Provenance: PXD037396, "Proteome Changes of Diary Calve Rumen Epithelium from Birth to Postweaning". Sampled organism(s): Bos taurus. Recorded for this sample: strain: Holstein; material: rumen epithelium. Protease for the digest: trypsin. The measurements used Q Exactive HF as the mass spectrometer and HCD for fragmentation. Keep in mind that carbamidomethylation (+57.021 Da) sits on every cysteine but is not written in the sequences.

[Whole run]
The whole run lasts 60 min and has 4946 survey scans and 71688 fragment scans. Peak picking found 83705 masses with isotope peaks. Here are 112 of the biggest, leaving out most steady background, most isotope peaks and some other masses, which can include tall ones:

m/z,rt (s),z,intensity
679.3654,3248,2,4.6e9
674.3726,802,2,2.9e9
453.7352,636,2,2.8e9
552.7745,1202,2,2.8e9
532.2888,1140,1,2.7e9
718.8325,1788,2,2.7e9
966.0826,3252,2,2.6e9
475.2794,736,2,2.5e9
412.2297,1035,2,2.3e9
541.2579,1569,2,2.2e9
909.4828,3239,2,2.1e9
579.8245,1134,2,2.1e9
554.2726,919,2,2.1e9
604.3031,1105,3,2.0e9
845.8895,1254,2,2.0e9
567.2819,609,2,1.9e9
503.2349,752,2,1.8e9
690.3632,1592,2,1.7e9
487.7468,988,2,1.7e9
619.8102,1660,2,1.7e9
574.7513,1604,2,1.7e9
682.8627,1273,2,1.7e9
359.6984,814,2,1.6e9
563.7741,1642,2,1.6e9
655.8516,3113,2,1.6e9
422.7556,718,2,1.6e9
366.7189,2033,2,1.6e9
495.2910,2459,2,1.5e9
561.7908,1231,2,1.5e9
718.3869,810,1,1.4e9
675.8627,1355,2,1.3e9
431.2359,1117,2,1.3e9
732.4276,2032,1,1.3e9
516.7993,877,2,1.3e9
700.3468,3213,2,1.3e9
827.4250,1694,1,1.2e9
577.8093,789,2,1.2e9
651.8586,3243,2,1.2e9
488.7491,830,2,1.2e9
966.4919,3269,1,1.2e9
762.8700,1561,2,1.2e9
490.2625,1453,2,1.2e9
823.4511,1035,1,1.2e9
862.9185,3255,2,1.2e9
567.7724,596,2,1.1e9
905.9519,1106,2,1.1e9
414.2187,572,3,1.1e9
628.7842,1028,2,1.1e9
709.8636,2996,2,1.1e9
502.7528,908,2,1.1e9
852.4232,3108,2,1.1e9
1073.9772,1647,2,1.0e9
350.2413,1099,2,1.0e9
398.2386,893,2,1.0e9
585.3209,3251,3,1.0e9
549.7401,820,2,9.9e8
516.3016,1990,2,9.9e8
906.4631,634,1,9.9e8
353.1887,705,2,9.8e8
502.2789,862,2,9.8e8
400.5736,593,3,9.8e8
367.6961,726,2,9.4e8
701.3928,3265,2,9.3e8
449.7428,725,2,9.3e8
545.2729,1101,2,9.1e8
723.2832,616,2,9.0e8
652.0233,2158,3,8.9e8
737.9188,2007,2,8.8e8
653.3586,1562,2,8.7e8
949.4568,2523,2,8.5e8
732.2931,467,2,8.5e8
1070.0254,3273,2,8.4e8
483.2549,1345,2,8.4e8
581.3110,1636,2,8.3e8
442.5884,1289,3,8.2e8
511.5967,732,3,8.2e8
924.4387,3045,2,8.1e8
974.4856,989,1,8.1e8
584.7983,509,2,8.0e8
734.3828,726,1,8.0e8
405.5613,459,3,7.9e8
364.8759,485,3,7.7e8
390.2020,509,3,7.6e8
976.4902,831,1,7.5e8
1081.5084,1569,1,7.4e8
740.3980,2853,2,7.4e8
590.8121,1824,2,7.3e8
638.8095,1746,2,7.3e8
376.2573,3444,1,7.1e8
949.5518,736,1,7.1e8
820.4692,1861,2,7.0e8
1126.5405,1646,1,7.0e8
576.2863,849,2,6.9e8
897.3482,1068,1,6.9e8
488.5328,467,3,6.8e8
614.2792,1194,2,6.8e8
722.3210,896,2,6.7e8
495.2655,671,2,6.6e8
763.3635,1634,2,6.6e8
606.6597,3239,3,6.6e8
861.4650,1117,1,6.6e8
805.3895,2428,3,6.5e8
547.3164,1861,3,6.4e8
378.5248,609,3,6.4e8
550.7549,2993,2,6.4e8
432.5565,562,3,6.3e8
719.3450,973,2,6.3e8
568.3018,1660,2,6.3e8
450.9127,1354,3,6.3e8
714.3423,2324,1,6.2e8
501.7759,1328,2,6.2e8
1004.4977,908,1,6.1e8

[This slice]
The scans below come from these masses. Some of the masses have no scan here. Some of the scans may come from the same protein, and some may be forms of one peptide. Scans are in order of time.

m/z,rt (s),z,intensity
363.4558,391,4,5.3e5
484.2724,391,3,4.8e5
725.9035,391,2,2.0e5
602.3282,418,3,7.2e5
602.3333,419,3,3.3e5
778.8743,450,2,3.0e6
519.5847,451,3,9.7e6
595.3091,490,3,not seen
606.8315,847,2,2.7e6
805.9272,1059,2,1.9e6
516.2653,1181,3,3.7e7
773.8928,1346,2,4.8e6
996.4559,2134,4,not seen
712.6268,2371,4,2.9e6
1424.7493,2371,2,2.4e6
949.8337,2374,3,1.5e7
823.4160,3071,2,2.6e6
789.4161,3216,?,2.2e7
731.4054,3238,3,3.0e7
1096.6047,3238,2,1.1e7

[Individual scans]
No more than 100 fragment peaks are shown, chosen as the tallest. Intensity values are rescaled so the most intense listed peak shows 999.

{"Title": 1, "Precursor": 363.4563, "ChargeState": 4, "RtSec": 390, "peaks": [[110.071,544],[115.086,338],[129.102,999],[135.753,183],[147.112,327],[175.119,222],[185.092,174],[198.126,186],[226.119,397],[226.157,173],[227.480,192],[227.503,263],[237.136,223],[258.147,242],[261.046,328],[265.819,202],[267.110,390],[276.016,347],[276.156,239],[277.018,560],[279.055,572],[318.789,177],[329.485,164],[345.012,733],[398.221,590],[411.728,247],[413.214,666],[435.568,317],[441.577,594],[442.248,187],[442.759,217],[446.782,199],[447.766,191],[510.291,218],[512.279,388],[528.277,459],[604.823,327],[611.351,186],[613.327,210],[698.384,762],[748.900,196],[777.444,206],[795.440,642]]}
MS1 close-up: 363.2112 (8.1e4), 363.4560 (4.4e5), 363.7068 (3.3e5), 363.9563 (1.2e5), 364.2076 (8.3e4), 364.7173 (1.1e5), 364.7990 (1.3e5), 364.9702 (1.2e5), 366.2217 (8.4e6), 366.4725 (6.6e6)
ID: KPQSSKPSVVHEK
Confidence: firm, 99%
From: Calpastatin (Q9XSX1)
Annotated peaks: immonium H at 110.071 | y1-H2O+ at 129.102 | y1+ at 147.112 | internal PS at 185.092 | internal PQ at 226.119 | b2+ at 226.157 | internal VH at 237.136 | y2-H2O+ at 258.147 | y7+++ at 265.819 | internal HE at 267.110 | y2+ at 276.156 | y7++ at 398.221 | b8-H2O++ at 411.728 | y3+ at 413.214 | b12+++ at 435.568 | y12+++ at 441.577 | y4+ at 512.279 | b5+ at 528.277 | y11-NH3++ at 604.823 | y5+ at 611.351 | y11++ at 613.327 | y6+ at 698.384 | y7+ at 795.440

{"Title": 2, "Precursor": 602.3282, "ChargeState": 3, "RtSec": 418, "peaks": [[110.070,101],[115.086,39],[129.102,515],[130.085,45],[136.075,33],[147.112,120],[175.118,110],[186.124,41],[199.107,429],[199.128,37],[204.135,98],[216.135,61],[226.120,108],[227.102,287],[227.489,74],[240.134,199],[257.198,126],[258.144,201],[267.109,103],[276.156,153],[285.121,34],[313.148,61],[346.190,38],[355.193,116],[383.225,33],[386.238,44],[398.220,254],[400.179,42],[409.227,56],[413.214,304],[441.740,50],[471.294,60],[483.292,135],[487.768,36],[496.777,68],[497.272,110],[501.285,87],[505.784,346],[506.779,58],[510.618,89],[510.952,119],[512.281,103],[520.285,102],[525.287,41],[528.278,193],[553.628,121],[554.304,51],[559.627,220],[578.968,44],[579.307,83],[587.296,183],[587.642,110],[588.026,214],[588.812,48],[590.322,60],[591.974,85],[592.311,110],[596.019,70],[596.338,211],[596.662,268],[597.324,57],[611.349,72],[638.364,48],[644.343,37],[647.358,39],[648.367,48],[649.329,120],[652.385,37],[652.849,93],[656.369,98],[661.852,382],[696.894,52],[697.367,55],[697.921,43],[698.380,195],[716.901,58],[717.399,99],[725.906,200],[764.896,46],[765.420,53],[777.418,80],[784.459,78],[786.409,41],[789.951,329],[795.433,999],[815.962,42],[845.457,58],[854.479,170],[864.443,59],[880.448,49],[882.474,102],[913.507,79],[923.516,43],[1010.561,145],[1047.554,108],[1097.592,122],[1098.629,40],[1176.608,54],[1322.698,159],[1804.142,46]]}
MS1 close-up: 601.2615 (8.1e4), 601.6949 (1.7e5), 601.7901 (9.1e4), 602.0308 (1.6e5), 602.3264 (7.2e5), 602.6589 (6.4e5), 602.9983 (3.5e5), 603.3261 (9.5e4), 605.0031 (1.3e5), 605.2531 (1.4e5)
Relative to scan 1, this peptide measures about 354.17 Da heavier. Shared peaks include scan 1's y1+, y2+, y3+, y4+, y5+ and y6+.
ID: PEKKPQSSKPSVVHEK
Confidence: good, 90%
From: Calpastatin (Q9XSX1)
Annotated peaks: immonium H at 110.070 | y1-H2O+ at 129.102 | y1-NH3+ at 130.085 | y1+ at 147.112 | a2+ at 199.107 | internal SK at 216.135 | internal PQ at 226.120 | b2+ at 227.102 | internal KK at 257.198 | y2-H2O+ at 258.144 | internal HE at 267.109 | y2+ at 276.156 | internal PQS at 313.148 | b6-NH3++ at 346.190 | b3+ at 355.193 | internal PSVV at 383.225 | internal EKK at 386.238 | b7++ at 398.220 | internal PQSS at 400.179 | y3+ at 413.214 | b8++ at 441.740 | b4+ at 483.292 | b9-H2O++ at 496.777 | b9-NH3++ at 497.272 | b9++ at 505.784 | y4+ at 512.281 | internal PSVVH at 520.285 | internal PQSSK at 528.278 | b10++ at 554.304 | b11-H2O++ at 588.812 | p-H2O+++ at 596.338 | p-NH3+++ at 596.662 | y5+ at 611.349 | b12-H2O++ at 638.364 | b12++ at 647.358 | internal PSVVHE at 649.329 | y12-H2O++ at 652.849 | y12++ at 661.852 | b13++ at 696.894 | y6+ at 698.380 | y13-H2O++ at 716.901 | y13-NH3++ at 717.399 | y13++ at 725.906 | b14++ at 765.420 | b7-H2O+ at 777.418 | y14++ at 789.951 | b7+ at 795.433 | y15-H2O++ at 845.457 | y15++ at 854.479 | b8-H2O+ at 864.443 | b8+ at 882.474 | y8+ at 923.516 | b9+ at 1010.561 | y10+ at 1097.592 | y12+ at 1322.698

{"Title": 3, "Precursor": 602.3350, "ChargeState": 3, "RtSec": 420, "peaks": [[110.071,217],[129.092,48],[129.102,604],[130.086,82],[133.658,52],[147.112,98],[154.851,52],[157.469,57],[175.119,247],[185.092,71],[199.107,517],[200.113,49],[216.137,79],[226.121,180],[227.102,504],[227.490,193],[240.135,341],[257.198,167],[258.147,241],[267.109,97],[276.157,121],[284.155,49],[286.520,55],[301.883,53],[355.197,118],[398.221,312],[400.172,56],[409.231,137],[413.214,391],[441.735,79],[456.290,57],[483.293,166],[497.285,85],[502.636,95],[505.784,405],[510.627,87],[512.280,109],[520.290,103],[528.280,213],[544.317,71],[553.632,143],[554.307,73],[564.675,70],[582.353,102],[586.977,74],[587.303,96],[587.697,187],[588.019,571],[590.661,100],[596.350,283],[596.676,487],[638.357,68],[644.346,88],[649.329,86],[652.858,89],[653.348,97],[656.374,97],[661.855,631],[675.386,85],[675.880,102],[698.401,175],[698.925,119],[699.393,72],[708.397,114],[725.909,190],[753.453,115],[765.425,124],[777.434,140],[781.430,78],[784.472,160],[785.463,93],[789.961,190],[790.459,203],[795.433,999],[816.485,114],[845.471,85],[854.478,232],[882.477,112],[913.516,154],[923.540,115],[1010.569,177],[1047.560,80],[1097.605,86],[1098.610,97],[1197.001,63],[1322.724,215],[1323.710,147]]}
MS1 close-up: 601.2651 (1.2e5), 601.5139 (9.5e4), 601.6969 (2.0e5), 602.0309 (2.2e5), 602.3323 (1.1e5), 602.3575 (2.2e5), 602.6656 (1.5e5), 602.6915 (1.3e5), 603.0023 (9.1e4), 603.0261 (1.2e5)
The same precursor as scan 2 and at about the same time. Shared peaks include that scan's y3+, y4+, y10+, y12+, y12++, y13++, y14++ and y15++.
ID: PEKKPQSSKPSVVHEK
Confidence: firm, 99%
From: Calpastatin (Q9XSX1)
Annotated peaks: immonium H at 110.071 | y1-H2O+ at 129.102 | y1-NH3+ at 130.086 | y1+ at 147.112 | internal PS at 185.092 | a2+ at 199.107 | b2+ at 227.102 | internal KK at 257.198 | y2-H2O+ at 258.147 | internal HE at 267.109 | y2+ at 276.157 | b3+ at 355.197 | b7++ at 398.221 | y3+ at 413.214 | b8++ at 441.735 | b4+ at 483.293 | b9++ at 505.784 | y4+ at 512.280 | internal PSVVH at 520.290 | internal PQSSK at 528.280 | b10++ at 554.307 | b12-H2O++ at 638.357 | internal PSVVHE at 649.329 | y12-H2O++ at 652.858 | y12-NH3++ at 653.348 | y12++ at 661.855 | b6+ at 708.397 | y13++ at 725.909 | b14++ at 765.425 | b7-H2O+ at 777.434 | y14-NH3++ at 781.430 | y14++ at 789.961 | y14++ M+1 at 790.459 | b7+ at 795.433 | y15-H2O++ at 845.471 | y15++ at 854.478 | b8+ at 882.477 | y8+ at 923.540 | b9+ at 1010.569 | y10+ at 1097.605 | y10+ M+1 at 1098.610 | y12+ at 1322.724

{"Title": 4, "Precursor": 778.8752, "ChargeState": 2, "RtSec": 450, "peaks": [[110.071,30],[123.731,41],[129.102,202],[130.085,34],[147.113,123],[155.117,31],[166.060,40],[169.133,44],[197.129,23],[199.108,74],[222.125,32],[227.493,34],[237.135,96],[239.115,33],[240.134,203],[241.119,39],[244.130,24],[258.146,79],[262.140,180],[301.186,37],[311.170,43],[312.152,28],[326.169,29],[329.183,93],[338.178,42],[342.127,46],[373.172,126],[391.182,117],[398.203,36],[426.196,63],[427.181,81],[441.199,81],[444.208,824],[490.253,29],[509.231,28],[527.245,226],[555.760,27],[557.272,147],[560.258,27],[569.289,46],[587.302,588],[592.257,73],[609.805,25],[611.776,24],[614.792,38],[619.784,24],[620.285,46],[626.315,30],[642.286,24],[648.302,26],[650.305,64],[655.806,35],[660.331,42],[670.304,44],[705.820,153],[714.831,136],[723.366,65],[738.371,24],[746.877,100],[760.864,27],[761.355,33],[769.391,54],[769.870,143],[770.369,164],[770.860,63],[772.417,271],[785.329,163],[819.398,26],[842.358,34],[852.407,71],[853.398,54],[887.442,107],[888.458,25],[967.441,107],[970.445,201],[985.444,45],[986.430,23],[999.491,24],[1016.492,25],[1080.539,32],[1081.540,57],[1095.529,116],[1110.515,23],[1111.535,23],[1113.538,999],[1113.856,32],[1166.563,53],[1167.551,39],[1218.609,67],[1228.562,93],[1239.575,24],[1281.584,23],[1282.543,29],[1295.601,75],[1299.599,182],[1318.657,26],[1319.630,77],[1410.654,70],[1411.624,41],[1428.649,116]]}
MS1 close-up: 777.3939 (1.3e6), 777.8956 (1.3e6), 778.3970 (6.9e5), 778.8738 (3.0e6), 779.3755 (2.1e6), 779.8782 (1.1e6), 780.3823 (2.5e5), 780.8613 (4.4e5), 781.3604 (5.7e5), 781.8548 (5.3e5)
ID: KEADPEDGKPVEDK
Confidence: firm, 99%
From: Calpastatin (Q9XSX1)
Annotated peaks: y1-H2O+ at 129.102 | y1-NH3+ at 130.085 | y1+ at 147.113 | internal PV-CO at 169.133 | internal PV at 197.129 | b2-H2O+ at 240.134 | b2-NH3+ at 241.119 | y2-H2O+ at 244.130 | b2+ at 258.146 | y2+ at 262.140 | a3+ at 301.186 | b3-H2O+ at 311.170 | b3-NH3+ at 312.152 | internal PVE at 326.169 | b3+ at 329.183 | internal DPE at 342.127 | y3-H2O+ at 373.172 | y3+ at 391.182 | internal DGKP at 398.203 | b4-H2O+ at 426.196 | b4-NH3+ at 427.181 | internal PVED at 441.199 | b4+ at 444.208 | y4+ at 490.253 | internal PEDGK at 527.245 | y10++ at 557.272 | y5-H2O+ at 569.289 | y5+ at 587.302 | y11++ at 614.792 | b12++ at 648.302 | y12++ at 650.305 | b6+ at 670.304 | b13++ at 705.820 | y13++ at 714.831 | p-H2O++ at 769.870 | p-NH3++ at 770.369 | y7+ at 772.417 | b7+ at 785.329 | b8+ at 842.358 | y8+ at 887.442 | b9+ at 970.445 | y9+ at 1016.492 | y10-H2O+ at 1095.529 | y10+ at 1113.538 | b11+ at 1166.563 | y11+ at 1228.562 | y12-H2O+ at 1281.584 | b12+ at 1295.601 | y12+ at 1299.599 | b13+ at 1410.654 | y13-NH3+ at 1411.624 | y13+ at 1428.649

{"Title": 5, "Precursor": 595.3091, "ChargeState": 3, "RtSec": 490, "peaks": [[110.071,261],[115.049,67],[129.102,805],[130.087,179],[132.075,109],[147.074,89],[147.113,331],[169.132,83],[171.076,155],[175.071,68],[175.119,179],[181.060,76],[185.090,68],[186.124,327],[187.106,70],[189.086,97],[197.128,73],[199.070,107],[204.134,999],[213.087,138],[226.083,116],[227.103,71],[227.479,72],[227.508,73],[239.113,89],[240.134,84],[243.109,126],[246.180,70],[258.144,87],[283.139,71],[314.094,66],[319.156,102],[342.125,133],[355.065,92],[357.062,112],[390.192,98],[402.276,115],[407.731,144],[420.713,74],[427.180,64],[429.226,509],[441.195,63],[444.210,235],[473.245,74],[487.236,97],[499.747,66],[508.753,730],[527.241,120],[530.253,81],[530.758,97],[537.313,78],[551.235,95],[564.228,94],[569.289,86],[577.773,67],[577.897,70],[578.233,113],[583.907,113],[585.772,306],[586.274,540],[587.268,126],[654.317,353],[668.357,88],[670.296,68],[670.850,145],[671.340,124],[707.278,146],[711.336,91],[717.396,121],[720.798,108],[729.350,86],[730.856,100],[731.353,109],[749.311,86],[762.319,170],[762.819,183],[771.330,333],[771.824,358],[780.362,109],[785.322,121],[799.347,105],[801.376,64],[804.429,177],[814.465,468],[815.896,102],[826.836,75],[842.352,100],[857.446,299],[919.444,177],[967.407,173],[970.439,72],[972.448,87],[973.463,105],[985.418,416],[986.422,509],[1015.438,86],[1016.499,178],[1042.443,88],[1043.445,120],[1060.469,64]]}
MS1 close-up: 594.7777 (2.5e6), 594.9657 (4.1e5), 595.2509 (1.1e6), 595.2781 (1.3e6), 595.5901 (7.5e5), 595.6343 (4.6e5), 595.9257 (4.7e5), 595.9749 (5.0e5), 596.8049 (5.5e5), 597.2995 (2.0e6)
Compared with scan 4, the neutral mass is about 227.17 Da heavier. Shared peaks include that scan's b2+, b4+, b6+, b7+, b8+, b9+ and y1+. Shifted by that mass, divided by the ion's charge: scan 4's y5+ to 814.465 (y7+ here), y10++ to 670.850 (y12++ here).
ID: KEADPEDGKPVEDKVK
Confidence: good, 90%
From: Calpastatin (Q9XSX1)
Annotated peaks: y1-H2O+ at 129.102 | y1-NH3+ at 130.087 | y1+ at 147.113 | b2-H2O+ at 240.134 | y2+ at 246.180 | b2+ at 258.144 | y7++ at 407.731 | b4-NH3+ at 427.180 | b4+ at 444.210 | b6+ at 670.296 | y12++ at 670.850 | b7+ at 785.322 | y7+ at 814.465 | b8+ at 842.352 | b9+ at 970.439

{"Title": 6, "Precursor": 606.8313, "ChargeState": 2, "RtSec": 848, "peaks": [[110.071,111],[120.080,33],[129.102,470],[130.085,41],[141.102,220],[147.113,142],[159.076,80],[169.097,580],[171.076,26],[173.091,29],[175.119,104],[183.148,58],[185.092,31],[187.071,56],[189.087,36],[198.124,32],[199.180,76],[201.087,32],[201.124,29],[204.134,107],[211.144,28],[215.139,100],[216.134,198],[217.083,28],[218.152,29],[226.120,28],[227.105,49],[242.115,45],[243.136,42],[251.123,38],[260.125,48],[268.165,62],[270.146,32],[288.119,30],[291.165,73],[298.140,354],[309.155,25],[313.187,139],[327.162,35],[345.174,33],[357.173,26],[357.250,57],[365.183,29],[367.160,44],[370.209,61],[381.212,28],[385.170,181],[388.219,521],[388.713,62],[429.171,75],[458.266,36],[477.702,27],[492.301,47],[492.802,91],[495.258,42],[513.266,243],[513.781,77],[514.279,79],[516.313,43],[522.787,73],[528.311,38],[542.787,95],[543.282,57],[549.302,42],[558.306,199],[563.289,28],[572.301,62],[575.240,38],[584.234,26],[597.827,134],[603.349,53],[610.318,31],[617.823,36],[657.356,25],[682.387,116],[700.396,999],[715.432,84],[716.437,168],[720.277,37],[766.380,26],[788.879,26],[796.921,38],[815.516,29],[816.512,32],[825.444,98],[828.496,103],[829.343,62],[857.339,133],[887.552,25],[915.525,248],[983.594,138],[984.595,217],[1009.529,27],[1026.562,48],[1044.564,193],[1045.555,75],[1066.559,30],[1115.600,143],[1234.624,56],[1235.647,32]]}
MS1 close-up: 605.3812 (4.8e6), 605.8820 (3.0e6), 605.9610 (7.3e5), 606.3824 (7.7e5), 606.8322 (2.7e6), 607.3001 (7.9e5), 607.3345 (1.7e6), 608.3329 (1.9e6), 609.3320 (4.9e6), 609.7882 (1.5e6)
ID: PAESKPSKPSGK
Confidence: firm, 99%
From: Calpastatin (Q9XSX1)
Annotated peaks: y1-H2O+ at 129.102 | y1-NH3+ at 130.085 | a2+ at 141.102 | y1+ at 147.113 | b2+ at 169.097 | internal AE-CO at 173.091 | internal PS at 185.092 | internal ES-CO at 189.087 | internal SK-H2O at 198.124 | internal AE at 201.087 | y2+ at 204.134 | internal SK at 216.134 | internal ES at 217.083 | internal PSG at 242.115 | a3+ at 270.146 | internal AES at 288.119 | y3+ at 291.165 | b3+ at 298.140 | internal SKP at 313.187 | internal ESK at 345.174 | a4+ at 357.173 | b4-H2O+ at 367.160 | y4-H2O+ at 370.209 | b4+ at 385.170 | y4+ at 388.219 | y9++ at 458.266 | b5-H2O+ at 495.258 | b5+ at 513.266 | y10-H2O++ at 513.781 | y10-NH3++ at 514.279 | y5+ at 516.313 | y10++ at 522.787 | y11-H2O++ at 549.302 | y11++ at 558.306 | p-H2O++ at 597.827 | y6+ at 603.349 | b6+ at 610.318 | y7-H2O+ at 682.387 | y7+ at 700.396 | b8+ at 825.444 | y8+ at 828.496 | y9+ at 915.525 | b10+ at 1009.529 | y10-H2O+ at 1026.562 | y10+ at 1044.564 | b11+ at 1066.559 | y11+ at 1115.600

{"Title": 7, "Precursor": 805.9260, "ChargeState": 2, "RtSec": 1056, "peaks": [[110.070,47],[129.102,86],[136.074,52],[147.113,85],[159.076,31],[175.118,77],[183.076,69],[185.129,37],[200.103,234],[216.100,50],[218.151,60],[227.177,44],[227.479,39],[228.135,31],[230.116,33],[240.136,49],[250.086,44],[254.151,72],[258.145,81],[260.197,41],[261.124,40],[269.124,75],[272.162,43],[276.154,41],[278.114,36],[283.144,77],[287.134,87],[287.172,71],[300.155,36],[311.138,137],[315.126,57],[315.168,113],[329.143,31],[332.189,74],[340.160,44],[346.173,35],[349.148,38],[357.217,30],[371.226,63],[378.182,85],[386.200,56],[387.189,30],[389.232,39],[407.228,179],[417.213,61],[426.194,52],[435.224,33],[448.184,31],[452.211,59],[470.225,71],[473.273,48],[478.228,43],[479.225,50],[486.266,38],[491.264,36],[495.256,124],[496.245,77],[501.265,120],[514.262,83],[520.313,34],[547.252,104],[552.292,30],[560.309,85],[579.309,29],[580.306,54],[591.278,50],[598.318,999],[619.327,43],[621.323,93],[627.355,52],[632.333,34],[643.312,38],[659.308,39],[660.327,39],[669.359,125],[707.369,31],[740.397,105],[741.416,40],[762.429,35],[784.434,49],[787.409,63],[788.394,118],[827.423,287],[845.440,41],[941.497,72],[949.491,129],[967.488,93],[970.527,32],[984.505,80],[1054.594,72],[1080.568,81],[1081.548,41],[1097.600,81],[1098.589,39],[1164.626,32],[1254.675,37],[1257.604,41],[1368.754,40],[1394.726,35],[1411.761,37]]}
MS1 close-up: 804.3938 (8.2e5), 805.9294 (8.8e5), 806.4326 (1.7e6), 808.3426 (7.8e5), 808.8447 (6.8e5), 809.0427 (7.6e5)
ID: AQSAGVIR[Deamidated]SAAPPQEK
Confidence: good, 90%
From: Calpastatin (Q9XSX1)
Annotated peaks: y1-H2O+ at 129.102 | y1+ at 147.113 | internal SA at 159.076 | b2-NH3+ at 183.076 | b2+ at 200.103 | internal QS at 216.100 | internal AGV at 228.135 | internal AAP at 240.136 | y2-H2O+ at 258.145 | b3-H2O+ at 269.124 | y2+ at 276.154 | b3+ at 287.134 | internal SAGV at 315.168 | b4-H2O+ at 340.160 | y3-H2O+ at 386.200 | y3-NH3+ at 387.189 | internal PPQE at 452.211 | a6+ at 486.266 | b6-H2O+ at 496.245 | y4+ at 501.265 | b6+ at 514.262 | y5-H2O+ at 580.306 | y5+ at 598.318 | b7+ at 627.355 | y6+ at 669.359 | y7+ at 740.397 | b8+ at 784.434 | y8+ at 827.423 | y9-NH3+ at 967.488 | y9+ at 984.505 | y10-NH3+ at 1080.568 | y10+ at 1097.600 | y14-NH3+ at 1394.726 | y14+ at 1411.761

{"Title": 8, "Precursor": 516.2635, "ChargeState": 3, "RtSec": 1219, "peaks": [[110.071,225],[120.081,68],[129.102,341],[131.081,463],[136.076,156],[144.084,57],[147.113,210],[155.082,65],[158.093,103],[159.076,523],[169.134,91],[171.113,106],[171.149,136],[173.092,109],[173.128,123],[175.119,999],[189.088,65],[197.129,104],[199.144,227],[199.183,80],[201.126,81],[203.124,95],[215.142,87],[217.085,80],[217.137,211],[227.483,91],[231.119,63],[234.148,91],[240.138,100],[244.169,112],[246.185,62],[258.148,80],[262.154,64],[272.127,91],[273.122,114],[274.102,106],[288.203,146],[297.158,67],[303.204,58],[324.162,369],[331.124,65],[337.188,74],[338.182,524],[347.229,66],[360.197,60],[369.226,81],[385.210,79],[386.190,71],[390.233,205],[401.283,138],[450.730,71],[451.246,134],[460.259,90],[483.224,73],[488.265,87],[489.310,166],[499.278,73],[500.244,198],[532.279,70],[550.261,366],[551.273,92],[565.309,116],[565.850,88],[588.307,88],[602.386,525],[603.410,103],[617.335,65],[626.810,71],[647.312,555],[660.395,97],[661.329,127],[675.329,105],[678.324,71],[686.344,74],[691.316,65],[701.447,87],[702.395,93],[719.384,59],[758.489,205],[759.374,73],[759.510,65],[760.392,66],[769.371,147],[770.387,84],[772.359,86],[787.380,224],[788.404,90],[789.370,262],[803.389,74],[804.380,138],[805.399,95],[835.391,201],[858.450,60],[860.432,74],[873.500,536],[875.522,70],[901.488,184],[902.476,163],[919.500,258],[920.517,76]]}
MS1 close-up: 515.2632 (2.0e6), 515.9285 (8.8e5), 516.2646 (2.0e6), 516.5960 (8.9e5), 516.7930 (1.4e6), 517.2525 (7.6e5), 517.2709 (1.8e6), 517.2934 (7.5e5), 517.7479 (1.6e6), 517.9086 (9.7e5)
ID: LGEKEETIPPDYR
Confidence: firm, 99%
From: Calpastatin (Q9XSX1)
Annotated peaks: immonium Y at 136.076 | y1-NH3+ at 158.093 | b2+ at 171.113 | y1+ at 175.119 | y5++ at 324.162 | y2+ at 338.182 | b8++ at 450.730 | y4+ at 550.261 | y9-H2O++ at 551.273 | y5+ at 647.312 | b12-NH3++ at 678.324 | b6+ at 686.344 | y6+ at 760.392 | b7-H2O+ at 769.371 | b7+ at 787.380
Another precursor seems to contribute: SADGVIVSGVK (2+), giving y1+ at 147.113 | b2+ at 159.076 | b3+ at 274.102 | y3+ at 303.204 | b4+ at 331.124 | y4+ at 390.233 | y6+ at 602.386 | y9+ at 873.500

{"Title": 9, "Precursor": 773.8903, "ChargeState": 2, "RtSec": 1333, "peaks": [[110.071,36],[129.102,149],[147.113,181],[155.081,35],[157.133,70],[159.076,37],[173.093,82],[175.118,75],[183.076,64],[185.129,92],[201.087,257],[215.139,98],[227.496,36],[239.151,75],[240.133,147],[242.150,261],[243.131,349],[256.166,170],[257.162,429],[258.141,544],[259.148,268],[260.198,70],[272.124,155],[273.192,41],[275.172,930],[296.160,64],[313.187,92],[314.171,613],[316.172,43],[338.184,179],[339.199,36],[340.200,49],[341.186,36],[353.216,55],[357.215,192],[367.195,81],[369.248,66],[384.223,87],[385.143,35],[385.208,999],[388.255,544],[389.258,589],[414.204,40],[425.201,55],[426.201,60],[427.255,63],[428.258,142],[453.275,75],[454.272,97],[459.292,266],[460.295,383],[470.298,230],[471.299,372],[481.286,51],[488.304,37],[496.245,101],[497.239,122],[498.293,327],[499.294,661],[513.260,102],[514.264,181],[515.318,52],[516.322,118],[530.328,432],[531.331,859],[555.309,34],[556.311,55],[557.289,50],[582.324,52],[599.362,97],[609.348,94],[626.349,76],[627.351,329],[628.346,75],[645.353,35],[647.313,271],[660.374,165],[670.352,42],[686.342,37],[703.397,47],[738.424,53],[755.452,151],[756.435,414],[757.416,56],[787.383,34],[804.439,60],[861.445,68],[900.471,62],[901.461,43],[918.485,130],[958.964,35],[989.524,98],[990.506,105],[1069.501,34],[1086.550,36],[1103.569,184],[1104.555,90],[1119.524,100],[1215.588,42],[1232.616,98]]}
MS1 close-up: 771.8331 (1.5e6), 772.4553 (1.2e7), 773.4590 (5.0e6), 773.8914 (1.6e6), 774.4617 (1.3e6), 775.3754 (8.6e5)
ID: EALENANTNTEVLK at M+1
Confidence: good, 90%
From: CHMP4B protein (CHMP4B, Q08E32)
Annotated peaks: y1-H2O+ at 129.102 | y1+ at 147.113 | a2+ at 173.093 | b2-H2O+ at 183.076 | b2+ at 201.087 | y2+ at 260.198 | b3-H2O+ at 296.160 | b3+ at 314.171 | b4-H2O+ at 425.201 | y4-H2O+ at 470.298 | y4+ at 488.304 | y6+ at 703.397 | y7+ at 804.439 | y8-H2O+ at 900.471 | y8-NH3+ at 901.461 | y8+ at 918.485 | y9+ at 989.524 | y10-NH3+ at 1086.550 | y10+ at 1103.569 | y11-NH3+ at 1215.588 | y11+ at 1232.616

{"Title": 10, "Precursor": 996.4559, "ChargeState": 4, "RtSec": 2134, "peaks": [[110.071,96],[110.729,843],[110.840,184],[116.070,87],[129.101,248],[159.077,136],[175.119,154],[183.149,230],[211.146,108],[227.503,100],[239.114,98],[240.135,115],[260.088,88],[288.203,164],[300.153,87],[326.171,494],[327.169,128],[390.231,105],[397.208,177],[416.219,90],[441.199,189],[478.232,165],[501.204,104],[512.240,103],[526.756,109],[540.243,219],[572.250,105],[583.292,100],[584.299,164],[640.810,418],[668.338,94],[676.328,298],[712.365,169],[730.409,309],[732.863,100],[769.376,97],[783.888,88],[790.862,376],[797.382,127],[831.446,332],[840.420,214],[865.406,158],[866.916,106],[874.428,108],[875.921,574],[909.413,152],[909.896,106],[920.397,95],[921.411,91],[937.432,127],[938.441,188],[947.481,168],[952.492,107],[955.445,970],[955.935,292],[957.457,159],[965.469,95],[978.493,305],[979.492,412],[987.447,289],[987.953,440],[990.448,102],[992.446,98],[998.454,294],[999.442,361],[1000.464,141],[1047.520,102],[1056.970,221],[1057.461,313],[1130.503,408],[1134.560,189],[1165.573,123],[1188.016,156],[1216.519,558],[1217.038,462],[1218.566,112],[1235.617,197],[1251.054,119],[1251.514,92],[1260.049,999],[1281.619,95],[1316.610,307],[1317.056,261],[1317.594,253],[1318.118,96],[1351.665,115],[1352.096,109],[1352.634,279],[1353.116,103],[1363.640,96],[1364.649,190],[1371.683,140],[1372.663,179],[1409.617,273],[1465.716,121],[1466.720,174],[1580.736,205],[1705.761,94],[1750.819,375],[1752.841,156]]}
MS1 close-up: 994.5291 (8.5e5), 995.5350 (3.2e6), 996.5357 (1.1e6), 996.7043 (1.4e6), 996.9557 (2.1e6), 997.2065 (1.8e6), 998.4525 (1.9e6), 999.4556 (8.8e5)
ID: ASEKPAGAQDPIDALSGDFDSCPSTTETSTDTPKDKDK
Confidence: firm, 99%
From: Calpastatin (Q9XSX1)
Annotated peaks: y1-H2O+ at 129.101 | b2+ at 159.077 | internal PI-CO at 183.149 | internal PI at 211.146 | internal SGD at 260.088 | internal IDA at 300.153 | internal DPI at 326.171 | y3+ at 390.231 | internal PIDA at 397.208 | b4+ at 416.219 | internal DPID at 441.199 | b10++ at 478.232 | b11++ at 526.756 | internal PAGAQD at 540.243 | b12++ at 583.292 | b6+ at 584.299 | b13++ at 640.810 | b14++ at 676.328 | b8+ at 712.365 | y6+ at 730.409 | b15++ at 732.863 | y14++ at 783.888 | y7+ at 831.446 | b9+ at 840.420 | y16-H2O++ at 866.916 | y16++ at 875.921 | b10-H2O+ at 937.432 | b10+ at 955.445 | y17++ at 955.935 | y18-H2O++ at 990.448 | y18++ at 999.442 | y9+ at 1047.520 | y19++ at 1056.970 | y20++ at 1130.503 | y10+ at 1134.560 | b12+ at 1165.573 | y21++ at 1188.016 | y22++ at 1216.519 | y11-NH3+ at 1218.566 | y11+ at 1235.617 | b25-NH3++ at 1251.054 | y23-NH3++ at 1251.514 | y23++ at 1260.049 | b14+ at 1351.665 | y25++ at 1352.096 | y12+ at 1364.649 | y26++ at 1409.617 | y13+ at 1465.716 | y13+ M+1 at 1466.720 | y16+ at 1750.819

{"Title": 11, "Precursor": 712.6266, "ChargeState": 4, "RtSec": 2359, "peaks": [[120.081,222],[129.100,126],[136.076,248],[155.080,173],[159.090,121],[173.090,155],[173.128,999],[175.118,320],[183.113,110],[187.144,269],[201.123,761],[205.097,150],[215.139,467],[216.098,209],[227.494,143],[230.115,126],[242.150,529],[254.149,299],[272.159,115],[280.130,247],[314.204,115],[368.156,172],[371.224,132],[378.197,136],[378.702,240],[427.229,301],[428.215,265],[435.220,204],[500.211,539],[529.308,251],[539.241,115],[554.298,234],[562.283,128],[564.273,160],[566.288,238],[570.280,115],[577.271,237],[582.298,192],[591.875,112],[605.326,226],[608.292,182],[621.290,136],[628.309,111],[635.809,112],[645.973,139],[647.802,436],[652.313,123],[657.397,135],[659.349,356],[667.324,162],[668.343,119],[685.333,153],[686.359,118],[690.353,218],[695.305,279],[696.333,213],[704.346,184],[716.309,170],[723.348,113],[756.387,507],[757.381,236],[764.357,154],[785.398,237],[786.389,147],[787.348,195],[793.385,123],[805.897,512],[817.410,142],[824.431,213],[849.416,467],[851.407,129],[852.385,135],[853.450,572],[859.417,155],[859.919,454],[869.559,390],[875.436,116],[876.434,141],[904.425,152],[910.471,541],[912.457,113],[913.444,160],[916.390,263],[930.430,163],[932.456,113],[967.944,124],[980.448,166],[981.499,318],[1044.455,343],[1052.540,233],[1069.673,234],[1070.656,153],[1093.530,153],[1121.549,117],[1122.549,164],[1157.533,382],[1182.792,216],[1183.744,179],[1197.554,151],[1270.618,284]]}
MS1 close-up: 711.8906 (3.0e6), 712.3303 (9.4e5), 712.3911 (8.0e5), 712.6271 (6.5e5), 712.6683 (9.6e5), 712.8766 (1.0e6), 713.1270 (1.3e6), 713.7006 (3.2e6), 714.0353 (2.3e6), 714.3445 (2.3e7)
ID: LSAVVSEVVSQTPAPTTQAAGPPPSTAQR
Confidence: good, 90%
From: Calpastatin (Q9XSX1)
Annotated peaks: a2+ at 173.128 | y1+ at 175.118 | b2-H2O+ at 183.113 | b2+ at 201.123 | b3-H2O+ at 254.149 | b3+ at 272.159 | b4+ at 371.224 | y7++ at 378.702 | y8++ at 427.229 | internal PTTQ at 428.215 | y12-NH3++ at 582.298 | y6+ at 659.349 | b7+ at 686.359 | y7+ at 756.387 | y17++ at 824.431 | y8+ at 853.450 | y9+ at 910.471 | y10+ at 981.499 | y11+ at 1052.540
Another precursor seems to contribute: EATDPRPYEAENAIESWR (3+), giving y4+ at 577.271 | y5+ at 690.353 | y7+ at 875.436 | b8+ at 930.430

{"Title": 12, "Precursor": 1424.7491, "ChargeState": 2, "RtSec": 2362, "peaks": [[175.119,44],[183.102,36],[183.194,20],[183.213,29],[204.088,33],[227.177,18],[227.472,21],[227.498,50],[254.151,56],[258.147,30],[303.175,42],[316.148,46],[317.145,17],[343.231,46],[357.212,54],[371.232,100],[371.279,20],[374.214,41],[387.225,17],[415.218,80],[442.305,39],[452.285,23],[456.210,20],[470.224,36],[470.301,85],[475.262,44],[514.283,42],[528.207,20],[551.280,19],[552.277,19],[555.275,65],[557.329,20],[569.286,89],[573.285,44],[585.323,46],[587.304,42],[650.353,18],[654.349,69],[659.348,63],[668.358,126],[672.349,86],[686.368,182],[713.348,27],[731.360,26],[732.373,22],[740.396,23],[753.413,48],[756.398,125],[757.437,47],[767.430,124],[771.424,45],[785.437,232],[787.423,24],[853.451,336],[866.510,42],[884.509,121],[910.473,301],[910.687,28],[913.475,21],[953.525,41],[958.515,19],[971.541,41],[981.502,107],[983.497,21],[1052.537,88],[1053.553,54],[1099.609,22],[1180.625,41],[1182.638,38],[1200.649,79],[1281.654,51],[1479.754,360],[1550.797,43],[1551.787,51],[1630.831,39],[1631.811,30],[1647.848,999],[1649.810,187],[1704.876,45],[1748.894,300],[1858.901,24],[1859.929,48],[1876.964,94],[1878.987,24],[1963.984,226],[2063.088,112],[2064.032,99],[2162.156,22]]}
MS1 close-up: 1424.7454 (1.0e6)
ID: LSAVVSEVVSQTPAPTTQAAGPPPSTAQR at M+1
Confidence: firm, 99%
From: Calpastatin (Q9XSX1)
Annotated peaks: y1+ at 175.119 | b3-H2O+ at 254.151 | internal SAV at 258.147 | y2+ at 303.175 | internal VSE at 316.148 | internal SQT at 317.145 | a4+ at 343.231 | internal SAVV at 357.212 | b4+ at 371.232 | y3+ at 374.214 | internal VVSE at 415.218 | a5+ at 442.305 | b5-H2O+ at 452.285 | b5+ at 470.301 | y4+ at 475.262 | internal PPPSTA at 551.280 | b6+ at 557.329 | y6+ at 659.348 | b7-H2O+ at 668.358 | b7+ at 686.368 | y7+ at 756.398 | b8-H2O+ at 767.430 | b8+ at 785.437 | y8+ at 853.451 | b9-H2O+ at 866.510 | b9+ at 884.509 | y9+ at 910.473 | b10-H2O+ at 953.525 | b10+ at 971.541 | y10+ at 981.502 | y11+ at 1052.537 | b11+ at 1099.609 | y12+ at 1180.625 | b12-H2O+ at 1182.638 | b12+ at 1200.649 | y13+ at 1281.654 | y15+ at 1479.754 | y16+ at 1550.797 | y16+ M+1 at 1551.787 | y17-NH3+ at 1630.831 | y17+ at 1647.848 | y18+ at 1748.894 | y19-NH3+ at 1859.929 | y19+ at 1876.964 | y20+ at 1963.984

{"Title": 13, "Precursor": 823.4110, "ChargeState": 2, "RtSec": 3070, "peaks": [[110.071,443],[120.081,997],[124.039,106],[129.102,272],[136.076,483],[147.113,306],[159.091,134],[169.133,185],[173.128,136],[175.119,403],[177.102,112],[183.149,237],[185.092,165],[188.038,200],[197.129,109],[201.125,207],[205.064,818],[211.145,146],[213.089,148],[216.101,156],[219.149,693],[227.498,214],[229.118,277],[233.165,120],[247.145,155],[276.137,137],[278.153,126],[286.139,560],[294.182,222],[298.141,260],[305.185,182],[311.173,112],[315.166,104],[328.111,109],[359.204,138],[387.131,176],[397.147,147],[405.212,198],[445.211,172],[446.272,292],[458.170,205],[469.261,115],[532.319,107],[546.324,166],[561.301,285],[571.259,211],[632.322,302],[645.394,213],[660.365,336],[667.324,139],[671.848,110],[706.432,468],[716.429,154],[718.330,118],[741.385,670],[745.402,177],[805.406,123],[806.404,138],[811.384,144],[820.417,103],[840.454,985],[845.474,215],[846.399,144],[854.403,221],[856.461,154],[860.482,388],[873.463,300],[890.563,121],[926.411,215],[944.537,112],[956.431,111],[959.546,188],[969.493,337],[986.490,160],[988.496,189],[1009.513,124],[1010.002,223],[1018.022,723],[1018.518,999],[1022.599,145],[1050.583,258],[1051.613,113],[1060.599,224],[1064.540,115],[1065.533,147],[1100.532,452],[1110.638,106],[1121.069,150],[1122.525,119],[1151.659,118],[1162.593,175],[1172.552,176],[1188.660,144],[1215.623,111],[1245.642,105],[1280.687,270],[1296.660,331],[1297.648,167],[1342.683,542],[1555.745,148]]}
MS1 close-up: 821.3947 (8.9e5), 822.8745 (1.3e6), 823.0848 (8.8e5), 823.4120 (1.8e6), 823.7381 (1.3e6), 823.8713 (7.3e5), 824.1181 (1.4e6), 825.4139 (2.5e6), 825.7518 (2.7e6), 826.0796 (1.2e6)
ID: GM[Oxidation]VPDDAVEALAGSLGK
Confidence: good, 90%
From: Calpastatin (Q9XSX1)
Annotated peaks: y1-H2O+ at 129.102 | y1+ at 147.113 | b2+ at 205.064 | a3+ at 276.137 | y6+ at 532.319 | y7+ at 645.394 | y14++ at 671.848 | y8+ at 716.429 | y9+ at 845.474 | y10+ at 944.537 | y13+ at 1245.642 | y14+ at 1342.683
Another precursor seems to contribute: FVDGLMIHSGDPVNYYVDTAVR (3+), giving y1+ at 175.119 | b2+ at 247.145 | y4+ at 446.272 | y5+ at 561.301 | y6+ at 660.365 | y8+ at 986.490 | y9+ at 1100.532 | y11+ at 1296.660 | y14+ at 1555.745

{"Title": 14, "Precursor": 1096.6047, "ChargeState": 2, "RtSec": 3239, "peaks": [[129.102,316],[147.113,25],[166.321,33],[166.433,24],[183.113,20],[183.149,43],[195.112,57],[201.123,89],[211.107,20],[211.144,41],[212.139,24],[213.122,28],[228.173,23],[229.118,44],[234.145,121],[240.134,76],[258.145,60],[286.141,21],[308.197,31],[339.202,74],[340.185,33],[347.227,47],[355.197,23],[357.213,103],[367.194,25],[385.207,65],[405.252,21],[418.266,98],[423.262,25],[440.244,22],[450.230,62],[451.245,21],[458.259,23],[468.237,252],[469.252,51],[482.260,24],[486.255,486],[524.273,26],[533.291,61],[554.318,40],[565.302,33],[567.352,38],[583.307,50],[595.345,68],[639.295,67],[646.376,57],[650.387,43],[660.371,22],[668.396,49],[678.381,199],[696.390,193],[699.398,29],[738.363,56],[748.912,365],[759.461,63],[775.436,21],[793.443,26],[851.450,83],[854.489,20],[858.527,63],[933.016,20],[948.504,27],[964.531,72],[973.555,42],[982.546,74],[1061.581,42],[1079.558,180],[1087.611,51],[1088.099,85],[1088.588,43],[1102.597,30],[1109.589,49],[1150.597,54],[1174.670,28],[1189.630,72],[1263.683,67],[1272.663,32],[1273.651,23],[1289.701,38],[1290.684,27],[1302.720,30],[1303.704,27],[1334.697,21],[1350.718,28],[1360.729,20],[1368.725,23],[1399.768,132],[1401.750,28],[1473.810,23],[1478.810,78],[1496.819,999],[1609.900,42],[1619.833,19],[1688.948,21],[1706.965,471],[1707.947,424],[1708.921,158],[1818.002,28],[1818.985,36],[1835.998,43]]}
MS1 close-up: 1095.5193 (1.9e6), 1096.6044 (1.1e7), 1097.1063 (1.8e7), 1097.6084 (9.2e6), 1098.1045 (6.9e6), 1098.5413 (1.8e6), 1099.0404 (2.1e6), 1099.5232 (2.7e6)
ID: EVKEPLPPLSEDVLLDALSK
Confidence: firm, 99%
From: Calpastatin (Q9XSX1)
Annotated peaks: y1-H2O+ at 129.102 | y1+ at 147.113 | internal PL-CO at 183.149 | internal PP at 195.112 | a2+ at 201.123 | b2-H2O+ at 211.107 | internal PL at 211.144 | b2+ at 229.118 | y2+ at 234.145 | internal KE-H2O at 240.134 | internal KE at 258.145 | internal PLP at 308.197 | b3-H2O+ at 339.202 | b3-NH3+ at 340.185 | y3+ at 347.227 | internal KEP at 355.197 | b3+ at 357.213 | internal PLPP at 405.252 | y4+ at 418.266 | a4+ at 458.259 | b4+ at 486.255 | internal PPLSE at 524.273 | y5+ at 533.291 | b5-H2O+ at 565.302 | b5+ at 583.307 | internal PPLSED at 639.295 | y6+ at 646.376 | a6+ at 668.396 | b6-H2O+ at 678.381 | b6+ at 696.390 | y14++ at 748.912 | y7+ at 759.461 | b7-H2O+ at 775.436 | b7+ at 793.443 | y8+ at 858.527 | y9+ at 973.555 | y18++ at 982.546 | p-H2O++ at 1087.611 | p-NH3++ at 1088.099 | y10+ at 1102.597 | y11+ at 1189.630 | y12+ at 1302.720 | b12+ at 1334.697 | y13+ at 1399.768 | y14-H2O+ at 1478.810 | y14+ at 1496.819 | y15+ at 1609.900 | y16-H2O+ at 1688.948 | y16+ at 1706.965 | y17-H2O+ at 1818.002 | y17-NH3+ at 1818.985 | y17+ at 1835.998

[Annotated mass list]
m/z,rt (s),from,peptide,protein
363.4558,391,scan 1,KPQSSKPSVVHEK,Calpastatin (Q9XSX1)
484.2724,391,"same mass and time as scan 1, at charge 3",KPQSSKPSVVHEK,Calpastatin (Q9XSX1)
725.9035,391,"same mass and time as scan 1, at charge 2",KPQSSKPSVVHEK,Calpastatin (Q9XSX1)
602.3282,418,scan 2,PEKKPQSSKPSVVHEK,Calpastatin (Q9XSX1)
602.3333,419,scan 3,PEKKPQSSKPSVVHEK,Calpastatin (Q9XSX1)
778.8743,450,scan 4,KEADPEDGKPVEDK,Calpastatin (Q9XSX1)
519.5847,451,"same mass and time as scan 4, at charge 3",KEADPEDGKPVEDK,Calpastatin (Q9XSX1)
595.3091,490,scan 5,KEADPEDGKPVEDKVK,Calpastatin (Q9XSX1)
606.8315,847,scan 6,PAESKPSKPSGK,Calpastatin (Q9XSX1)
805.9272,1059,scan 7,AQSAGVIR[Deamidated]SAAPPQEK,Calpastatin (Q9XSX1)
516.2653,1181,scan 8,LGEKEETIPPDYR,Calpastatin (Q9XSX1)
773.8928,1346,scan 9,EALENANTNTEVLK at M+1,CHMP4B
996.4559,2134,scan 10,ASEKPAGAQDPIDALSGDFDSCPSTTETSTDTPKDKDK,Calpastatin (Q9XSX1)
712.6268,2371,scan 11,LSAVVSEVVSQTPAPTTQAAGPPPSTAQR,Calpastatin (Q9XSX1)
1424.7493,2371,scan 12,LSAVVSEVVSQTPAPTTQAAGPPPSTAQR at M+1,Calpastatin (Q9XSX1)
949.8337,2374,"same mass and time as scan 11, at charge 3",LSAVVSEVVSQTPAPTTQAAGPPPSTAQR,Calpastatin (Q9XSX1)
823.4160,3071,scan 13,GM[Oxidation]VPDDAVEALAGSLGK,Calpastatin (Q9XSX1)
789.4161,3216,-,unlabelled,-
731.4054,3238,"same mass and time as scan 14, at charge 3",EVKEPLPPLSEDVLLDALSK,Calpastatin (Q9XSX1)
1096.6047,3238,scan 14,EVKEPLPPLSEDVLLDALSK,Calpastatin (Q9XSX1)

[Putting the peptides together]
- Scans 1, 2, 3, 4, 5, 6, 7, 8, 10, 11, 12, 13 and 14: 11 peptides of Calpastatin (Q9XSX1). These scans cover residues 103-118, 209-220, 333-348, 498-530, 541-553, 569-588, 606-634 and 713-750 of its 786 residues.